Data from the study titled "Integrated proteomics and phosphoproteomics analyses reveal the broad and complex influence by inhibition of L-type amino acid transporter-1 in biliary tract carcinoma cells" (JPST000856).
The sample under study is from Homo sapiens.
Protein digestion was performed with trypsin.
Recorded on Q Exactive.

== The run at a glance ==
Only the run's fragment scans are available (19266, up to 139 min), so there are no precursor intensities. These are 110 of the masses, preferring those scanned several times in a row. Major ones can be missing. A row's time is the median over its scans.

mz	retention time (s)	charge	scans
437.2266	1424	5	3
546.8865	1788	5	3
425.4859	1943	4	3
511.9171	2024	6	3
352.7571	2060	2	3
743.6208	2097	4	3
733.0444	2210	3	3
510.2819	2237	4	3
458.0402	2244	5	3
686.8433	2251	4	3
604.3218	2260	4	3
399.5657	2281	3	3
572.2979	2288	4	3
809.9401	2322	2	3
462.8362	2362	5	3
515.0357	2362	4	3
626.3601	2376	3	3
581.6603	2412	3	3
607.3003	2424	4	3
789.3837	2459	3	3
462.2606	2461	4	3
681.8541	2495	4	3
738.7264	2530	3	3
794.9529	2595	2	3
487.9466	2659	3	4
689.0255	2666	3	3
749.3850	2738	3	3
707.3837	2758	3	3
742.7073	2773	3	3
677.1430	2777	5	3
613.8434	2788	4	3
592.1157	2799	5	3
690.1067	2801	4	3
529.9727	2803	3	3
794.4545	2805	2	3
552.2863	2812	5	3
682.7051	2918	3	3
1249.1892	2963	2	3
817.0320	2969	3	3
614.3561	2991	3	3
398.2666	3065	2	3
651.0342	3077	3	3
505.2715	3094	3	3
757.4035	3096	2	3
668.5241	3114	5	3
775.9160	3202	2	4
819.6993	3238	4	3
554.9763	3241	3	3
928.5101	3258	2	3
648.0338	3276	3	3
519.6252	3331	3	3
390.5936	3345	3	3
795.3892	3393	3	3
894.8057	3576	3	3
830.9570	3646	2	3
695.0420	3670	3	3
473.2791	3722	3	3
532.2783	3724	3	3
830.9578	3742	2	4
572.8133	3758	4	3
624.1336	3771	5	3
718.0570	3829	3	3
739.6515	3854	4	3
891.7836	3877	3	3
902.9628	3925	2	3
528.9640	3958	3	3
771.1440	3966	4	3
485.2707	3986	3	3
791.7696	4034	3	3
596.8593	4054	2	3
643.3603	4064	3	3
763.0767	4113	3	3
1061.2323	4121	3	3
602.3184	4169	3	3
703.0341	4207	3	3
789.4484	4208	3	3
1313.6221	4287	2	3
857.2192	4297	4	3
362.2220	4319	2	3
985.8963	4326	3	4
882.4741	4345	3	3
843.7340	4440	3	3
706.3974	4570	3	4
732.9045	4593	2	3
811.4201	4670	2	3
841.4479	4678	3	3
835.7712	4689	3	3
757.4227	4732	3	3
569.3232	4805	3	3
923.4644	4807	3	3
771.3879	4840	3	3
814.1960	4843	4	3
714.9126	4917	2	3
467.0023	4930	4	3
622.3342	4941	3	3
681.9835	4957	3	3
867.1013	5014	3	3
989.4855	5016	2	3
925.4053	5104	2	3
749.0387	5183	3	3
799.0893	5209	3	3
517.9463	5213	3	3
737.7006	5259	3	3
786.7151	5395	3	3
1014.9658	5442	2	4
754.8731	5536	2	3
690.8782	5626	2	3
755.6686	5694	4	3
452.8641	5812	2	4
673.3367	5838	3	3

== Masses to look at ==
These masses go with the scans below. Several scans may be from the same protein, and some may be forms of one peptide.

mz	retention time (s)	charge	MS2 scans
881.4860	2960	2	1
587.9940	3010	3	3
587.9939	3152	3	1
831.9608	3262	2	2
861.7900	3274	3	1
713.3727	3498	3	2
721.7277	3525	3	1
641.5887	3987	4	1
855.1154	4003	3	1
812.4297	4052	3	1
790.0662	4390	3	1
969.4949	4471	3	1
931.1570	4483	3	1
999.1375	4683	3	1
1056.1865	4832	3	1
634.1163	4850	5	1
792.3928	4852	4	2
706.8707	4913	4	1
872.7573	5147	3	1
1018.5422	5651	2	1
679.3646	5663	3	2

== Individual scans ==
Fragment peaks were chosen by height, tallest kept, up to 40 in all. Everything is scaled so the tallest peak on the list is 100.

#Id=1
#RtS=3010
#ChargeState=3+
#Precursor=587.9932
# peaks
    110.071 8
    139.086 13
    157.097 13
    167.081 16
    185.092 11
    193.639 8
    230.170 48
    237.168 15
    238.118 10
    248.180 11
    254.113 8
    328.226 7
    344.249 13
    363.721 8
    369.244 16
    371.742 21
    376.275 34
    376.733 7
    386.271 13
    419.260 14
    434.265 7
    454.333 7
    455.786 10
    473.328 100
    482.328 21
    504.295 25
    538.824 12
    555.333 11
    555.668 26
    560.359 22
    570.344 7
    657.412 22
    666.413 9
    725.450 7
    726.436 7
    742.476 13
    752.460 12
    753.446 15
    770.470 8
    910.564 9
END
Best match: [TMT6plex]-RLPSSPAS[Phospho]PSPK[TMT6plex], 99%
Marked peaks:
376.275  y1
473.328  y2
237.168  y2^2+
560.359  y3
657.412  y4
386.271  b1
193.639  b1^2+
770.470  b5
434.265  b6^2+
726.436  y5-H3PO4
363.721  y5-H3PO4^2+
482.328  b2-NH3
666.413  b4-NH3
752.460  b5-H2O
753.446  b5-NH3
376.733  b5-H2O^2+
504.295  b8-H3PO4^2+
742.476  a5
555.333  precursor-H3PO4^3+
157.097  internal PS-CO
167.081  internal PS-H2O
185.092  internal PS
230.170  intact tag

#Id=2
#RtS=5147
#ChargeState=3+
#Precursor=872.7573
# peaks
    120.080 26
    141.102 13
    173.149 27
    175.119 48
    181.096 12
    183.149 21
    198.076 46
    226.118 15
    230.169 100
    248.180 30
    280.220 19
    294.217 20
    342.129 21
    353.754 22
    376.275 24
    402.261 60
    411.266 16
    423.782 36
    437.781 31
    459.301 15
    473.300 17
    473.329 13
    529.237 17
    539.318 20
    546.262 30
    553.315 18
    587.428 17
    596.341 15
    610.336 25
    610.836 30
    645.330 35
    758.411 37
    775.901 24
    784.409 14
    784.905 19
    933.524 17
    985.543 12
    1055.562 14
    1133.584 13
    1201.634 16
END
Best match: [TMT6plex]-K[TMT6plex]FS[Phospho]AAC[Carbamidomethyl]NFS[Phospho]NILVNQER, 99%
Marked peaks:
175.119  y1
546.262  y4
645.330  y5
758.411  y6
985.543  y8
587.428  b1
294.217  b1^2+
529.237  y4-NH3
1201.634  y10-H3PO4
402.261  b3-H3PO4^2+
437.781  b4-H3PO4^2+
473.300  b5-H3PO4^2+
553.315  b6-H3PO4^2+
610.336  b7-H3PO4^2+
120.080  immonium F
230.169  intact tag
610.836  b7-H3PO4^2+ isotope

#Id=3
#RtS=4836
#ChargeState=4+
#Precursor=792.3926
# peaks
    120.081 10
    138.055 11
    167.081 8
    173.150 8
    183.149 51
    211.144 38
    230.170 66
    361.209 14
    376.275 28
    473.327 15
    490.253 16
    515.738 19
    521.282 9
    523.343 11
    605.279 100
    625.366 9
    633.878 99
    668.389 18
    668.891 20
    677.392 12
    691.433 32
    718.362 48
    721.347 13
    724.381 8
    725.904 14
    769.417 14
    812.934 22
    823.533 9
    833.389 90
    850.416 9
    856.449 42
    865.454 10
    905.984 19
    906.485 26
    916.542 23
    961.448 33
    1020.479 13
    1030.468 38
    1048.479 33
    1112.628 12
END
Best match: [TMT6plex]-MEDLDQSPLVSSSDS[Phospho]PPRPQPAFK[TMT6plex], 95%
Marked peaks:
376.275  y1
523.343  y2
691.433  y4
916.542  y6
633.878  y9^2+
361.209  b1
490.253  b2
605.279  b3
718.362  b4
833.389  b5
961.448  b6
1048.479  b7
625.366  y9-NH3^2+
668.389  y10-H3PO4^2+
725.904  y11-H3PO4^2+
769.417  y12-H3PO4^2+
812.934  y13-H3PO4^2+
856.449  y14-H3PO4^2+
905.984  y15-H3PO4^2+
1030.468  b7-H2O
1020.479  a7
183.149  internal PL-CO
211.144  internal PL
120.081  immonium F
230.170  intact tag
668.891  y10-H3PO4^2+ isotope
906.485  y15-H3PO4^2+ isotope

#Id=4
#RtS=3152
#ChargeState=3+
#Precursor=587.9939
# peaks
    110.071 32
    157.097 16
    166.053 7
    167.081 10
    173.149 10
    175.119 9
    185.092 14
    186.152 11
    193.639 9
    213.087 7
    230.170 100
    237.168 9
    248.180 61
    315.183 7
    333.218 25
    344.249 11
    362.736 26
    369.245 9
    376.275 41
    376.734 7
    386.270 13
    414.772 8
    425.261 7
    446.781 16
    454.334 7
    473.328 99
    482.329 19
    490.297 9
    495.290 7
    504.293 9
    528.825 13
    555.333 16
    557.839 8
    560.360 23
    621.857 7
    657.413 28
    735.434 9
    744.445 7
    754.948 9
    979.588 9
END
The same precursor as scan 1, but 2 min later. A modification may sit on another residue here, which would move the fragments between the two sites. Recurring here: that scan's b1, b1^2+, y1, y2, y2^2+, y3 and y4.
Best match: [TMT6plex]-RLPS[Phospho]SPASPSPK[TMT6plex], 85% or [TMT6plex]-RLPSS[Phospho]PASPSPK[TMT6plex], 15%
Marked peaks for the first candidate:
376.275  y1
473.328  y2
237.168  y2^2+
560.360  y3
657.413  y4
744.445  y5
386.270  b1
193.639  b1^2+
482.329  b2-NH3
333.218  b4-H3PO4^2+
376.734  b5-H3PO4^2+
425.261  b6-H3PO4^2+
504.293  b8-H3PO4^2+
555.333  precursor-H3PO4^3+
157.097  internal SP-CO
167.081  internal SP-H2O
185.092  internal SP
230.170  intact tag

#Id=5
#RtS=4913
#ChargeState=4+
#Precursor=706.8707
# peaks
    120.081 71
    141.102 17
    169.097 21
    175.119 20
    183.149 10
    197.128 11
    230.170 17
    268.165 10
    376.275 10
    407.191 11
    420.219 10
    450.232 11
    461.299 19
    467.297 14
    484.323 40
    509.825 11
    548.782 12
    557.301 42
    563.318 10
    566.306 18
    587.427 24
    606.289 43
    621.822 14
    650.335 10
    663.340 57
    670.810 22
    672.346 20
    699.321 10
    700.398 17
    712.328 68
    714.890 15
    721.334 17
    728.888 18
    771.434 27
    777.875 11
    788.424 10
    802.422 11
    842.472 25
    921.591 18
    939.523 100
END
Best match: [TMT6plex]-RRGSSGS[Phospho]VDETLFALPAASEPVIR, 35% or [TMT6plex]-RRGSS[Phospho]GSVDETLFALPAASEPVIR, 35% or [TMT6plex]-RRGS[Phospho]SGSVDETLFALPAASEPVIR, 25%
Marked peaks for the first candidate:
175.119  y1
484.323  y4
700.398  y6
771.434  y7
842.472  y8
939.523  y9
606.289  b9^2+
670.810  b10^2+
721.334  b11^2+
777.875  b12^2+
467.297  y4-NH3
557.301  b9-H3PO4^2+
621.822  b10-H3PO4^2+
672.346  b11-H3PO4^2+
712.328  b11-H2O^2+
728.888  b12-H3PO4^2+
802.422  b13-H3PO4^2+
141.102  internal PA-CO
169.097  internal PA
197.128  internal PV
120.081  immonium F
230.170  intact tag

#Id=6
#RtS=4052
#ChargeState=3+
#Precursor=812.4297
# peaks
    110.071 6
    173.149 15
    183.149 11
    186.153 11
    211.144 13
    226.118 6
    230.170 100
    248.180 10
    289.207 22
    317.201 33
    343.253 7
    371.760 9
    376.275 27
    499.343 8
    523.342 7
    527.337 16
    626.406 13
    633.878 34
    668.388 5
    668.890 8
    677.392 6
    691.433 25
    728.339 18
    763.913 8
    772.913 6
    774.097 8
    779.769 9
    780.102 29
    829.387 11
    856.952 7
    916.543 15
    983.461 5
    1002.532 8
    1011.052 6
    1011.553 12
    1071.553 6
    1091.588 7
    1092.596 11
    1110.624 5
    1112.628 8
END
Against scan 3, the neutral mass is about 731.27 Da lighter. The peaks in common include that scan's y1, y2, y4, y6 and y9^2+. Moved by the same mass: scan 3's b7 to 317.201 (b1 here).
Best match: [TMT6plex]-SPLVSSSDS[Phospho]PPRPQPAFK[TMT6plex], 90%
Marked peaks:
376.275  y1
523.342  y2
691.433  y4
916.543  y6
633.878  y9^2+
317.201  b1
527.337  b3
626.406  b4
1002.532  b8
668.388  y10-H3PO4^2+
1011.052  y17-H3PO4^2+
1071.553  b9-H3PO4
289.207  a1
499.343  a3
779.769  precursor-H3PO4^3+
183.149  internal PL-CO
211.144  internal PL
226.118  internal PQ
230.170  intact tag
668.890  y10-H3PO4^2+ isotope
1011.553  y17-H3PO4^2+ isotope

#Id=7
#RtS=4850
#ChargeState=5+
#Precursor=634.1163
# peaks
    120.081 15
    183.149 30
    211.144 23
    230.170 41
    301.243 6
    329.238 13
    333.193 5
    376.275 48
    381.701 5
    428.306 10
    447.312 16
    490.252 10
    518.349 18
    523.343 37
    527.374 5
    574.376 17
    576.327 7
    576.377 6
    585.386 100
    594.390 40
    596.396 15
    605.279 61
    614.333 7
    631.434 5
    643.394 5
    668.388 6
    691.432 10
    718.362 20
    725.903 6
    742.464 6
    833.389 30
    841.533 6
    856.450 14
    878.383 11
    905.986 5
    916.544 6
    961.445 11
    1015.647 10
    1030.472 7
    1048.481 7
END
Same neutral mass as scan 3, at another charge and at about the same time. Recurring here: scan 3's b4, b5, b6, b7, y1, y2, y4 and y6.
Best match: [TMT6plex]-MEDLDQSPLVSSSDS[Phospho]PPRPQPAFK[TMT6plex], 98%
Marked peaks:
376.275  y1
523.343  y2
691.432  y4
916.544  y6
490.252  b2
605.279  b3
718.362  b4
833.389  b5
961.445  b6
1048.481  b7
668.388  y10-H3PO4^2+
725.903  y11-H3PO4^2+
856.450  y14-H3PO4^2+
905.986  y15-H3PO4^2+
1030.472  b7-H2O
183.149  internal PL-CO
211.144  internal PL
576.327  internal PPRPQ
120.081  immonium F
230.170  intact tag

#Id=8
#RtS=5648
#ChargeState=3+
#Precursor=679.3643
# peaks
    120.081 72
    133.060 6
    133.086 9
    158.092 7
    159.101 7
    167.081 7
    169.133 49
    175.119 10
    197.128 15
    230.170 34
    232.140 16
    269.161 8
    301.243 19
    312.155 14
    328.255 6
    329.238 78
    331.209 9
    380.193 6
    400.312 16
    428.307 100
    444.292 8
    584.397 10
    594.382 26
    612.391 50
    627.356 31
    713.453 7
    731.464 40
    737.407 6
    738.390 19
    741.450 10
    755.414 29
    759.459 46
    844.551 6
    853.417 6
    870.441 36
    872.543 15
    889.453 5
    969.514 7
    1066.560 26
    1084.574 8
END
Best match: [TMT6plex]-VVPSFLPVDQGGS[Phospho]LVGR, 99%
Marked peaks:
175.119  y1
232.140  y2
331.209  y3
444.292  y4
329.238  b1
428.307  b2
612.391  b4
759.459  b5
872.543  b6
158.092  y1-NH3
627.356  y7-H3PO4
755.414  y8-H3PO4
870.441  y9-H3PO4
969.514  y10-H3PO4
1066.560  y11-H3PO4
594.382  b4-H2O
741.450  b5-H2O
301.243  a1
400.312  a2
584.397  a4
731.464  a5
844.551  a6
169.133  internal VP-CO
197.128  internal VP
312.155  internal PVD
120.081  immonium F
230.170  intact tag

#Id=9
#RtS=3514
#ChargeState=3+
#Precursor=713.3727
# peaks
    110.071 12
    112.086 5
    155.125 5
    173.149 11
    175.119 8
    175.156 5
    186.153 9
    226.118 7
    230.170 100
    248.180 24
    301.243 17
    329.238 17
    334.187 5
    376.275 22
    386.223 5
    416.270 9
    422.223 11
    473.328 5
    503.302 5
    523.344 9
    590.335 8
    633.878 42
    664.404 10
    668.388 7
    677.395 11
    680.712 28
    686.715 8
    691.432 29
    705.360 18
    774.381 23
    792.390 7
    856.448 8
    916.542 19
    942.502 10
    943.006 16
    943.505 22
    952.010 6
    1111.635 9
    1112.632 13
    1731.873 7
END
Relative to scan 6, the neutral mass is about 297.17 Da lighter. Shared peaks include that scan's y1, y2, y4, y6 and y9^2+. Shifted by that mass: that scan's b4 to 329.238 (b1 here), b8 to 705.360 (b5 here).
Best match: [TMT6plex]-VSSSDS[Phospho]PPRPQPAFK[TMT6plex], 99%
Marked peaks:
376.275  y1
523.344  y2
691.432  y4
916.542  y6
633.878  y9^2+
329.238  b1
416.270  b2
503.302  b3
590.335  b4
705.360  b5
668.388  y10-H3PO4^2+
856.448  y14-H3PO4^2+
774.381  b6-H3PO4
301.243  a1
680.712  precursor-H3PO4^3+
226.118  internal PQ
112.086  immonium R-NH3
230.170  intact tag

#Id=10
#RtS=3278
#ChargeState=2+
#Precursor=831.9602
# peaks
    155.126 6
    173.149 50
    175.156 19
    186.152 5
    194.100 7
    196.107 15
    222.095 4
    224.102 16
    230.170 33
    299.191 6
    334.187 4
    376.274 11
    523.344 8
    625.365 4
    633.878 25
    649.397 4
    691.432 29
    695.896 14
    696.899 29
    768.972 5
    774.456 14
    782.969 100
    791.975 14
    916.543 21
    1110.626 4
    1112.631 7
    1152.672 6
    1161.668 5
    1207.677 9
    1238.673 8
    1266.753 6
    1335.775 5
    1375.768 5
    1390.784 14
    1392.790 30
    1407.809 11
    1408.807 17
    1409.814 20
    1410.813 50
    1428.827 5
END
Against scan 9, this peptide measures about 475.19 Da lighter. The peaks in common include that scan's y1, y2, y4, y6 and y9^2+.
Best match: [TMT6plex]-S[Phospho]PPRPQPAFK[TMT6plex], 99%
Marked peaks:
376.274  y1
523.344  y2
691.432  y4
916.543  y6
1266.753  y9
633.878  y9^2+
1152.672  y8-NH3
625.365  y9-NH3^2+
649.397  b4-H3PO4
782.969  precursor-H3PO4^2+
230.170  intact tag

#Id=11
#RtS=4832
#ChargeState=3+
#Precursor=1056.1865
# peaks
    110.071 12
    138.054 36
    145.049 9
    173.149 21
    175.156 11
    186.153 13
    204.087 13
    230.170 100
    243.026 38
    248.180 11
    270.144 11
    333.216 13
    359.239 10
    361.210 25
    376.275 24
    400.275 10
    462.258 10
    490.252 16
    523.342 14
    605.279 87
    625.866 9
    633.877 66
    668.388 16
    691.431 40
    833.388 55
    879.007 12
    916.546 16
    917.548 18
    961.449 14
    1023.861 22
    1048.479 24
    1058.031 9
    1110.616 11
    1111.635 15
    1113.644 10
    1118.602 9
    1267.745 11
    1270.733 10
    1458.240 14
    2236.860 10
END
Same neutral mass as scan 3, at another charge and at about the same time. The peaks in common include scan 3's b5, b6, b7, y1, y2, y4, y6 and y9^2+.
Best match: [TMT6plex]-MEDLDQSPLVSSSDS[Phospho]PPRPQPAFK[TMT6plex], 95%
Marked peaks:
376.275  y1
523.342  y2
691.431  y4
916.546  y6
633.877  y9^2+
361.210  b1
490.252  b2
605.279  b3
833.388  b5
961.449  b6
1048.479  b7
668.388  y10-H3PO4^2+
1118.602  y19-H3PO4^2+
333.216  a1
462.258  a2
230.170  intact tag
917.548  y6 isotope

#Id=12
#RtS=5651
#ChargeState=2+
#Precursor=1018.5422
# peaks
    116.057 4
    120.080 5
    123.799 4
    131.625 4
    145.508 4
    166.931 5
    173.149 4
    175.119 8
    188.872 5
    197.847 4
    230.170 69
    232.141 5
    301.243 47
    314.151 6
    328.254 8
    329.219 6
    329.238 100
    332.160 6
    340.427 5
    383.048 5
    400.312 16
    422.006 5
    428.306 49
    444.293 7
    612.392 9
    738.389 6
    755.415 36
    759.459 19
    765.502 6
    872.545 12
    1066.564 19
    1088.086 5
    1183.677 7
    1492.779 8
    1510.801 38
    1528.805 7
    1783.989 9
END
Same neutral mass as scan 8, at another charge and at about the same time. Recurring here: scan 8's b1, b2, b4, b5, b6, y1, y2 and y4.
Best match: [TMT6plex]-VVPSFLPVDQGGS[Phospho]LVGR, 99%
Marked peaks:
175.119  y1
232.141  y2
444.293  y4
329.238  b1
428.306  b2
612.392  b4
759.459  b5
872.545  b6
755.415  y8-H3PO4
1066.564  y11-H3PO4
1510.801  y15-H3PO4
301.243  a1
400.312  a2
314.151  internal PSF-H2O
332.160  internal PSF
120.080  immonium F
230.170  intact tag

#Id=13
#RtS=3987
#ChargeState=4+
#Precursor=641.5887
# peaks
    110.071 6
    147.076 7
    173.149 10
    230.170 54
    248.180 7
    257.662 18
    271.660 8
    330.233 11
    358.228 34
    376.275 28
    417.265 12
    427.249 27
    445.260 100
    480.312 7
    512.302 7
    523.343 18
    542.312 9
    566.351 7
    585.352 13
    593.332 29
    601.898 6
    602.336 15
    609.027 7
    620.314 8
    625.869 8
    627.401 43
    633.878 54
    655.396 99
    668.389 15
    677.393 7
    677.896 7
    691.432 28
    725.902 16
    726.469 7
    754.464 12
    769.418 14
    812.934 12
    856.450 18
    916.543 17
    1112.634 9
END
Compared with scan 6, this peptide measures about 128.06 Da heavier. The peaks in common include scan 6's y1, y2, y4, y6 and y9^2+. Moved by the same mass: scan 6's b1 to 445.260 (b2 here), b3 to 655.396 (b4 here), b4 to 754.464 (b5 here).
Best match: [TMT6plex]-QSPLVSSSDS[Phospho]PPRPQPAFK[TMT6plex], 95%
Marked peaks:
376.275  y1
523.343  y2
691.432  y4
916.543  y6
585.352  y8^2+
633.878  y9^2+
358.228  b1
445.260  b2
542.312  b3
655.396  b4
754.464  b5
668.389  y10-H3PO4^2+
725.902  y11-H3PO4^2+
769.418  y12-H3PO4^2+
812.934  y13-H3PO4^2+
856.450  y14-H3PO4^2+
427.249  b2-H2O
330.233  a1
417.265  a2
627.401  a4
726.469  a5
230.170  intact tag

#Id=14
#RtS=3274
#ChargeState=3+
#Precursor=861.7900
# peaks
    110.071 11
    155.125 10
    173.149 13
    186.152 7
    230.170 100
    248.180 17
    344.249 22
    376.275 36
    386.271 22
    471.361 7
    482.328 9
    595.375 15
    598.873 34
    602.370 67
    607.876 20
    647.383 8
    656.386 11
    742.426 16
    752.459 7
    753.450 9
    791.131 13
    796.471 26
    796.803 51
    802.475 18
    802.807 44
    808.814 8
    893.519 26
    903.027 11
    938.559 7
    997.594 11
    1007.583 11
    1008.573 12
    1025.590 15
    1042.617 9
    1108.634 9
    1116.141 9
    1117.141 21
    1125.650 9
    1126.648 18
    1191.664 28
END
Best match: [TMT6plex]-RLPSSPASPS[Phospho]PK[TMT6plex]GT[Phospho]PEK[TMT6plex], 90%
Marked peaks:
376.275  y1
602.370  y3
386.271  b1
938.559  b7
1025.590  b8
742.426  y5-H3PO4
598.873  y7-H3PO4^2+
482.328  b2-NH3
752.459  b5-H2O
753.450  b5-NH3
1007.583  b8-H2O
1008.573  b8-NH3
1191.664  b10-H3PO4
471.361  a2
997.594  a8
230.170  intact tag

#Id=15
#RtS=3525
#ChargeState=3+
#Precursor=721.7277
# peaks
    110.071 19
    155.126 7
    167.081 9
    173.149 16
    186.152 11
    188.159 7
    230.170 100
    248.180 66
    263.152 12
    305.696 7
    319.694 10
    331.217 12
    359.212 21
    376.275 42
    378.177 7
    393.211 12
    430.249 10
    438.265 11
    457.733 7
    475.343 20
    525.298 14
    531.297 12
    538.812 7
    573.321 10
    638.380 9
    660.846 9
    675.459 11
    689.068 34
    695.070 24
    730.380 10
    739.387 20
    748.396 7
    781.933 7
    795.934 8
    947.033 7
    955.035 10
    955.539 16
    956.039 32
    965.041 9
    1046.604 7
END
Best match: [TMT6plex]-EATMK[TMT6plex]GS[Phospho]SSASIVK[TMT6plex], 75% or [TMT6plex]-EATMK[TMT6plex]GSS[Phospho]SASIVK[TMT6plex], 10% or [TMT6plex]-EATMK[TMT6plex]GSSS[Phospho]ASIVK[TMT6plex], 10%
Marked peaks for the first candidate:
376.275  y1
475.343  y2
675.459  y4
359.212  b1
430.249  b2
531.297  b3
538.812  b6^2+
1046.604  y9-H3PO4
573.321  b7-H3PO4^2+
739.387  b11-H3PO4^2+
795.934  b12-H3PO4^2+
331.217  a1
689.068  precursor-H3PO4^3+
230.170  intact tag

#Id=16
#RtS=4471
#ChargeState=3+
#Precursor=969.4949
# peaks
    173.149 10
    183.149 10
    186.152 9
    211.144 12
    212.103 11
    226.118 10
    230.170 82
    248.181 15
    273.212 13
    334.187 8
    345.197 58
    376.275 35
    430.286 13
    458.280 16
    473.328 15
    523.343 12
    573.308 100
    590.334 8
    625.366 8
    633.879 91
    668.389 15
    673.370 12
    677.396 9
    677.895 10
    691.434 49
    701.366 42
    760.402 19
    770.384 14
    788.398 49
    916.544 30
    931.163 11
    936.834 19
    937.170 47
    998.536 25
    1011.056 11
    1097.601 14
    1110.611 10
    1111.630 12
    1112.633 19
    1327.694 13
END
Compared with scan 11, the neutral mass is about 260.07 Da lighter. Shared peaks include that scan's y1, y2, y4, y6 and y9^2+. Moved by the same mass: that scan's b3 to 345.197 (b1 here), b5 to 573.308 (b3 here), b6 to 701.366 (b4 here), b7 to 788.398 (b5 here).
Best match: [TMT6plex]-DLDQSPLVSSSDS[Phospho]PPRPQPAFK[TMT6plex], 65% or [TMT6plex]-DLDQSPLVSS[Phospho]SDSPPRPQPAFK[TMT6plex], 10% or [TMT6plex]-DLDQSPLVSSS[Phospho]DSPPRPQPAFK[TMT6plex], 10% or [TMT6plex]-DLDQSPLVS[Phospho]SSDSPPRPQPAFK[TMT6plex], 10%
Marked peaks for the first candidate:
376.275  y1
523.343  y2
691.434  y4
916.544  y6
633.879  y9^2+
345.197  b1
458.280  b2
573.308  b3
701.366  b4
788.398  b5
998.536  b7
1097.601  b8
625.366  y9-NH3^2+
668.389  y10-H3PO4^2+
1011.056  y17-H3PO4^2+
770.384  b5-H2O
430.286  a2
673.370  a4
760.402  a5
936.834  precursor-H3PO4^3+
183.149  internal PL-CO
211.144  internal PL
226.118  internal PQ
230.170  intact tag
937.170  precursor-H3PO4^3+ isotope

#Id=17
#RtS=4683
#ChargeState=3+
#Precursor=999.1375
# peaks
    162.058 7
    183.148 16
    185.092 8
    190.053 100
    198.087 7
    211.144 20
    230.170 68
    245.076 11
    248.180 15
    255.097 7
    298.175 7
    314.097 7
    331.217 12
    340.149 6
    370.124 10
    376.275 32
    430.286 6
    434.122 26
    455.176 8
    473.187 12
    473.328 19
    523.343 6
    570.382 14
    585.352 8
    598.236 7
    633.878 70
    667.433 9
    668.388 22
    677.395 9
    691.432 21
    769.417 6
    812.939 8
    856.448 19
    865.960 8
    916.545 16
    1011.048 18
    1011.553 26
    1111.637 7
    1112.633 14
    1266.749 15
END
Relative to scan 11, the neutral mass is about 171.15 Da lighter. Shared peaks include scan 11's y1, y2, y4, y6 and y9^2+. Shifted by that mass: scan 11's b3 to 434.122.
Best match: [Acetyl]-M[Oxidation]EDLDQSPLVSSSDS[Phospho]PPRPQPAFK[TMT6plex], 60% or [Acetyl]-M[Oxidation]EDLDQSPLVSSS[Phospho]DSPPRPQPAFK[TMT6plex], 30%
Marked peaks for the first candidate:
376.275  y1
523.343  y2
691.432  y4
916.545  y6
585.352  y8^2+
1266.749  y9
633.878  y9^2+
190.053  b1
434.122  b3
668.388  y10-H3PO4^2+
769.417  y12-H3PO4^2+
812.939  y13-H3PO4^2+
856.448  y14-H3PO4^2+
1011.048  y17-H3PO4^2+
255.097  b2-CH4SO
370.124  b3-CH4SO
598.236  b5-CH4SO
162.058  a1
183.148  internal PL-CO
185.092  internal SP
211.144  internal PL
245.076  internal ED
298.175  internal SPL
473.187  internal EDLD
230.170  intact tag
1011.553  y17-H3PO4^2+ isotope

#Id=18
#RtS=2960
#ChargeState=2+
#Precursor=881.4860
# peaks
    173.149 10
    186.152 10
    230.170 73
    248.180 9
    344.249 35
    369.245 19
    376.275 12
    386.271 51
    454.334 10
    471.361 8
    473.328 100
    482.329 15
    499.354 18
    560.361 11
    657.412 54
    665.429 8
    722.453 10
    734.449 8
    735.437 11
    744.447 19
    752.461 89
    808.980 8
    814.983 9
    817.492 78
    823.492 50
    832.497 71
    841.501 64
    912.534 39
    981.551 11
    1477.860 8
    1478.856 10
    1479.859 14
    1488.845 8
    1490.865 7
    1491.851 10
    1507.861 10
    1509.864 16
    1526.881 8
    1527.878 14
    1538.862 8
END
The same neutral mass as scan 1, in a different charge state. A modification may sit on another residue here, which would move the fragments between the two sites. Recurring here: that scan's b1, y1, y2, y3 and y4.
Best match: [TMT6plex]-RLPSS[Phospho]PASPSPK[TMT6plex], 90% or [TMT6plex]-RLPS[Phospho]SPASPSPK[TMT6plex], 5%
Marked peaks for the first candidate:
376.275  y1
473.328  y2
560.361  y3
657.412  y4
744.447  y5
912.534  y7
386.271  b1
499.354  b2
981.551  y8-H3PO4
482.329  b2-NH3
665.429  b4-H2O
752.461  b5-H3PO4
471.361  a2
832.497  precursor-H3PO4^2+
230.170  intact tag

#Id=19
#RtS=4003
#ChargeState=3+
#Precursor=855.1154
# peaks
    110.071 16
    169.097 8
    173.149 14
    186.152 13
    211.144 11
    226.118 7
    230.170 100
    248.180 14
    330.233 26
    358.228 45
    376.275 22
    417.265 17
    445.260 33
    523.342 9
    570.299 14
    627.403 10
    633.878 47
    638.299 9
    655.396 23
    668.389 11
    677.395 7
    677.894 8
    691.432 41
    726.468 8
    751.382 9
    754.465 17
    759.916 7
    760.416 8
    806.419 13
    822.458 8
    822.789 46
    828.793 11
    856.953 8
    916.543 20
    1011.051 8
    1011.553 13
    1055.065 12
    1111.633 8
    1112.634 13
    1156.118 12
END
Best match: [TMT6plex]-QSPLVSSSDS[Phospho]PPRPQPAFK[TMT6plex], 40% or [TMT6plex]-QSPLVS[Phospho]SSDSPPRPQPAFK[TMT6plex], 30% or [TMT6plex]-QSPLVSS[Phospho]SDSPPRPQPAFK[TMT6plex], 15% or [TMT6plex]-QSPLVSSS[Phospho]DSPPRPQPAFK[TMT6plex], 10%
Marked peaks for the first candidate:
376.275  y1
523.342  y2
691.432  y4
916.543  y6
633.878  y9^2+
358.228  b1
445.260  b2
655.396  b4
754.465  b5
668.389  y10-H3PO4^2+
1011.051  y17-H3PO4^2+
330.233  a1
417.265  a2
627.403  a4
726.468  a5
822.458  precursor-H3PO4^3+
169.097  internal PA
211.144  internal PL
226.118  internal PQ
230.170  intact tag
1011.553  y17-H3PO4^2+ isotope

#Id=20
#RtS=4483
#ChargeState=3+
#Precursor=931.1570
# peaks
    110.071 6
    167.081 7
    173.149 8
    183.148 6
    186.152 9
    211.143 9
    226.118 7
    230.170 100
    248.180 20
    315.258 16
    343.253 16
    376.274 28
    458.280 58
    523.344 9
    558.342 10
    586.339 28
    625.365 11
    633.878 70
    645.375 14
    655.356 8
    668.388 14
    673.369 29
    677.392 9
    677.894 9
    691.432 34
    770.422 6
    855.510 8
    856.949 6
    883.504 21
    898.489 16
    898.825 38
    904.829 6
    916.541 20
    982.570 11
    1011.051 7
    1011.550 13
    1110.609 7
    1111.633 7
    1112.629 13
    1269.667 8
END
Compared with scan 13, this peptide measures about 228.12 Da heavier. Recurring here: scan 13's y1, y2, y4, y6 and y9^2+. Moved by the same mass: scan 13's b1 to 586.339 (b3 here), b2 to 673.369 (b4 here), b3 to 770.422 (b5 here), b4 to 883.504 (b6 here), b5 to 982.570 (b7 here).
Best match: [TMT6plex]-LDQSPLVSSSDS[Phospho]PPRPQPAFK[TMT6plex], 65% or [TMT6plex]-LDQSPLVS[Phospho]SSDSPPRPQPAFK[TMT6plex], 10% or [TMT6plex]-LDQSPLVSS[Phospho]SDSPPRPQPAFK[TMT6plex], 10% or [TMT6plex]-LDQSPLVSSS[Phospho]DSPPRPQPAFK[TMT6plex], 10%
Marked peaks for the first candidate:
376.274  y1
523.344  y2
691.432  y4
916.541  y6
633.878  y9^2+
343.253  b1
458.280  b2
586.339  b3
673.369  b4
770.422  b5
883.504  b6
982.570  b7
625.365  y9-NH3^2+
668.388  y10-H3PO4^2+
1011.051  y17-H3PO4^2+
655.356  b4-H2O
315.258  a1
558.342  a3
645.375  a4
855.510  a6
898.489  precursor-H3PO4^3+
183.148  internal PL-CO
211.143  internal PL
226.118  internal PQ
230.170  intact tag
898.825  precursor-H3PO4^3+ isotope
1011.550  y17-H3PO4^2+ isotope

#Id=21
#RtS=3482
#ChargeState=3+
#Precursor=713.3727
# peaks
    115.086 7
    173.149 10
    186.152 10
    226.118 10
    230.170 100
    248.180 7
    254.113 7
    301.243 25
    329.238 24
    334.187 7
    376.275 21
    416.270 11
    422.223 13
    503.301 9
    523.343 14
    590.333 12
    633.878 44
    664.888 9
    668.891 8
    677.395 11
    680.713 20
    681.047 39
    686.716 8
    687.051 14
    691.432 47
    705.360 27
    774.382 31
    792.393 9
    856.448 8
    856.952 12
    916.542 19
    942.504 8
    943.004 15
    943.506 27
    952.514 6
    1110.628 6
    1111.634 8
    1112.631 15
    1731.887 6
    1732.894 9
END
Same precursor as scan 9. Recurring here: that scan's b3, b4, b5, y1, y2, y4, y6 and y9^2+.
Best match: [TMT6plex]-VSSSDS[Phospho]PPRPQPAFK[TMT6plex], 99%
Marked peaks:
376.275  y1
523.343  y2
691.432  y4
916.542  y6
633.878  y9^2+
329.238  b1
416.270  b2
503.301  b3
590.333  b4
705.360  b5
856.448  y14-H3PO4^2+
774.382  b6-H3PO4
301.243  a1
680.713  precursor-H3PO4^3+
226.118  internal PQ
230.170  intact tag
681.047  precursor-H3PO4^3+ isotope
856.952  y14-H3PO4^2+ isotope

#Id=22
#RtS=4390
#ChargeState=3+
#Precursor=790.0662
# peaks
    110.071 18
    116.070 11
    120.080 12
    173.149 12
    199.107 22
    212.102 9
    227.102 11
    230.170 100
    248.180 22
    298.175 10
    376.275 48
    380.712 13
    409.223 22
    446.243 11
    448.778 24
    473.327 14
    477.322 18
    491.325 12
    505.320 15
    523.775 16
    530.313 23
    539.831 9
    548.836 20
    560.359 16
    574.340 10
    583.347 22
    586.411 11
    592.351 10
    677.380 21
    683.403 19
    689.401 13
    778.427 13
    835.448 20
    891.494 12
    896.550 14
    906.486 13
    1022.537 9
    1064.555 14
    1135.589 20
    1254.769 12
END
Best match: [TMT6plex]-ATQFTGATGAIMTTET[Phospho]TK[TMT6plex], 80% or [TMT6plex]-ATQFTGATGAIMTT[Phospho]ETTK[TMT6plex], 10% or [TMT6plex]-ATQFTGATGAIMT[Phospho]TETTK[TMT6plex], 5%
Marked peaks for the first candidate:
376.275  y1
477.322  y2
530.313  b3
677.380  b4
778.427  b5
835.448  b6
906.486  b7
1064.555  b9
1135.589  b10
560.359  y3-H3PO4
689.401  y4-H3PO4
891.494  y6-H3PO4
1022.537  y7-H3PO4
120.080  immonium F
230.170  intact tag

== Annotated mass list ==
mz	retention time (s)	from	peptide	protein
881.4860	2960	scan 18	[TMT6plex]-RLPSS[Phospho]PASPSPK[TMT6plex] (site uncertain)	EPB41L1
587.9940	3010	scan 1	[TMT6plex]-RLPSSPAS[Phospho]PSPK[TMT6plex]	EPB41L1
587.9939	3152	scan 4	[TMT6plex]-RLPS[Phospho]SPASPSPK[TMT6plex] (site uncertain)	EPB41L1
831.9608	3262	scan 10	[TMT6plex]-S[Phospho]PPRPQPAFK[TMT6plex]	RTN4
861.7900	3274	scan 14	[TMT6plex]-RLPSSPASPS[Phospho]PK[TMT6plex]GT[Phospho]PEK[TMT6plex]	EPB41L1
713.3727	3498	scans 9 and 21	[TMT6plex]-VSSSDS[Phospho]PPRPQPAFK[TMT6plex]	RTN4
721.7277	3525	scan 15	[TMT6plex]-EATMK[TMT6plex]GS[Phospho]SSASIVK[TMT6plex] (site uncertain)	DSG2
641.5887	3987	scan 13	[TMT6plex]-QSPLVSSSDS[Phospho]PPRPQPAFK[TMT6plex]	RTN4
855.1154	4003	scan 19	[TMT6plex]-QSPLVSSSDS[Phospho]PPRPQPAFK[TMT6plex] (site uncertain)	RTN4
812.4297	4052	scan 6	[TMT6plex]-SPLVSSSDS[Phospho]PPRPQPAFK[TMT6plex]	RTN4
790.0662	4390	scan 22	[TMT6plex]-ATQFTGATGAIMTTET[Phospho]TK[TMT6plex] (site uncertain)	DSG2
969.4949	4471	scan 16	[TMT6plex]-DLDQSPLVSSSDS[Phospho]PPRPQPAFK[TMT6plex] (site uncertain)	RTN4
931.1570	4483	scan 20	[TMT6plex]-LDQSPLVSSSDS[Phospho]PPRPQPAFK[TMT6plex] (site uncertain)	RTN4
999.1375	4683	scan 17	[Acetyl]-M[Oxidation]EDLDQSPLVSSSDS[Phospho]PPRPQPAFK[TMT6plex] (site uncertain)	RTN4
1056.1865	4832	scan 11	[TMT6plex]-MEDLDQSPLVSSSDS[Phospho]PPRPQPAFK[TMT6plex]	RTN4
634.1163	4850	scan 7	[TMT6plex]-MEDLDQSPLVSSSDS[Phospho]PPRPQPAFK[TMT6plex]	RTN4
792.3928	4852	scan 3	[TMT6plex]-MEDLDQSPLVSSSDS[Phospho]PPRPQPAFK[TMT6plex]	RTN4
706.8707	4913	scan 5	[TMT6plex]-RRGSSGS[Phospho]VDETLFALPAASEPVIR (site uncertain)	RTN4
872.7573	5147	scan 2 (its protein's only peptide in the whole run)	[TMT6plex]-K[TMT6plex]FS[Phospho]AAC[Carbamidomethyl]NFS[Phospho]NILVNQER	EEPD1 (rests on one peptide)
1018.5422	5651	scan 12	[TMT6plex]-VVPSFLPVDQGGS[Phospho]LVGR	DSG2
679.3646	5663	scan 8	[TMT6plex]-VVPSFLPVDQGGS[Phospho]LVGR	DSG2

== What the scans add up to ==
- Scans 1, 4, 14 and 18: 2 peptides of Band 4.1-like protein 1 (EPB41L1, Q9H4G0). These scans cover residues 537-553 of its 881 residues.
- Scans 3, 5, 6, 7, 9, 10, 11, 13, 16, 17, 19, 20 and 21: 8 peptides of Reticulon-4 (RTN4, Q9NQC3). These scans cover residues 1-24 and 178-201 of its 1192 residues.
- Scans 8, 12, 15 and 22: 3 peptides of Desmoglein-2 (DSG2, Q14126). These scans cover residues 668-684, 693-706 and 729-746 of its 1118 residues.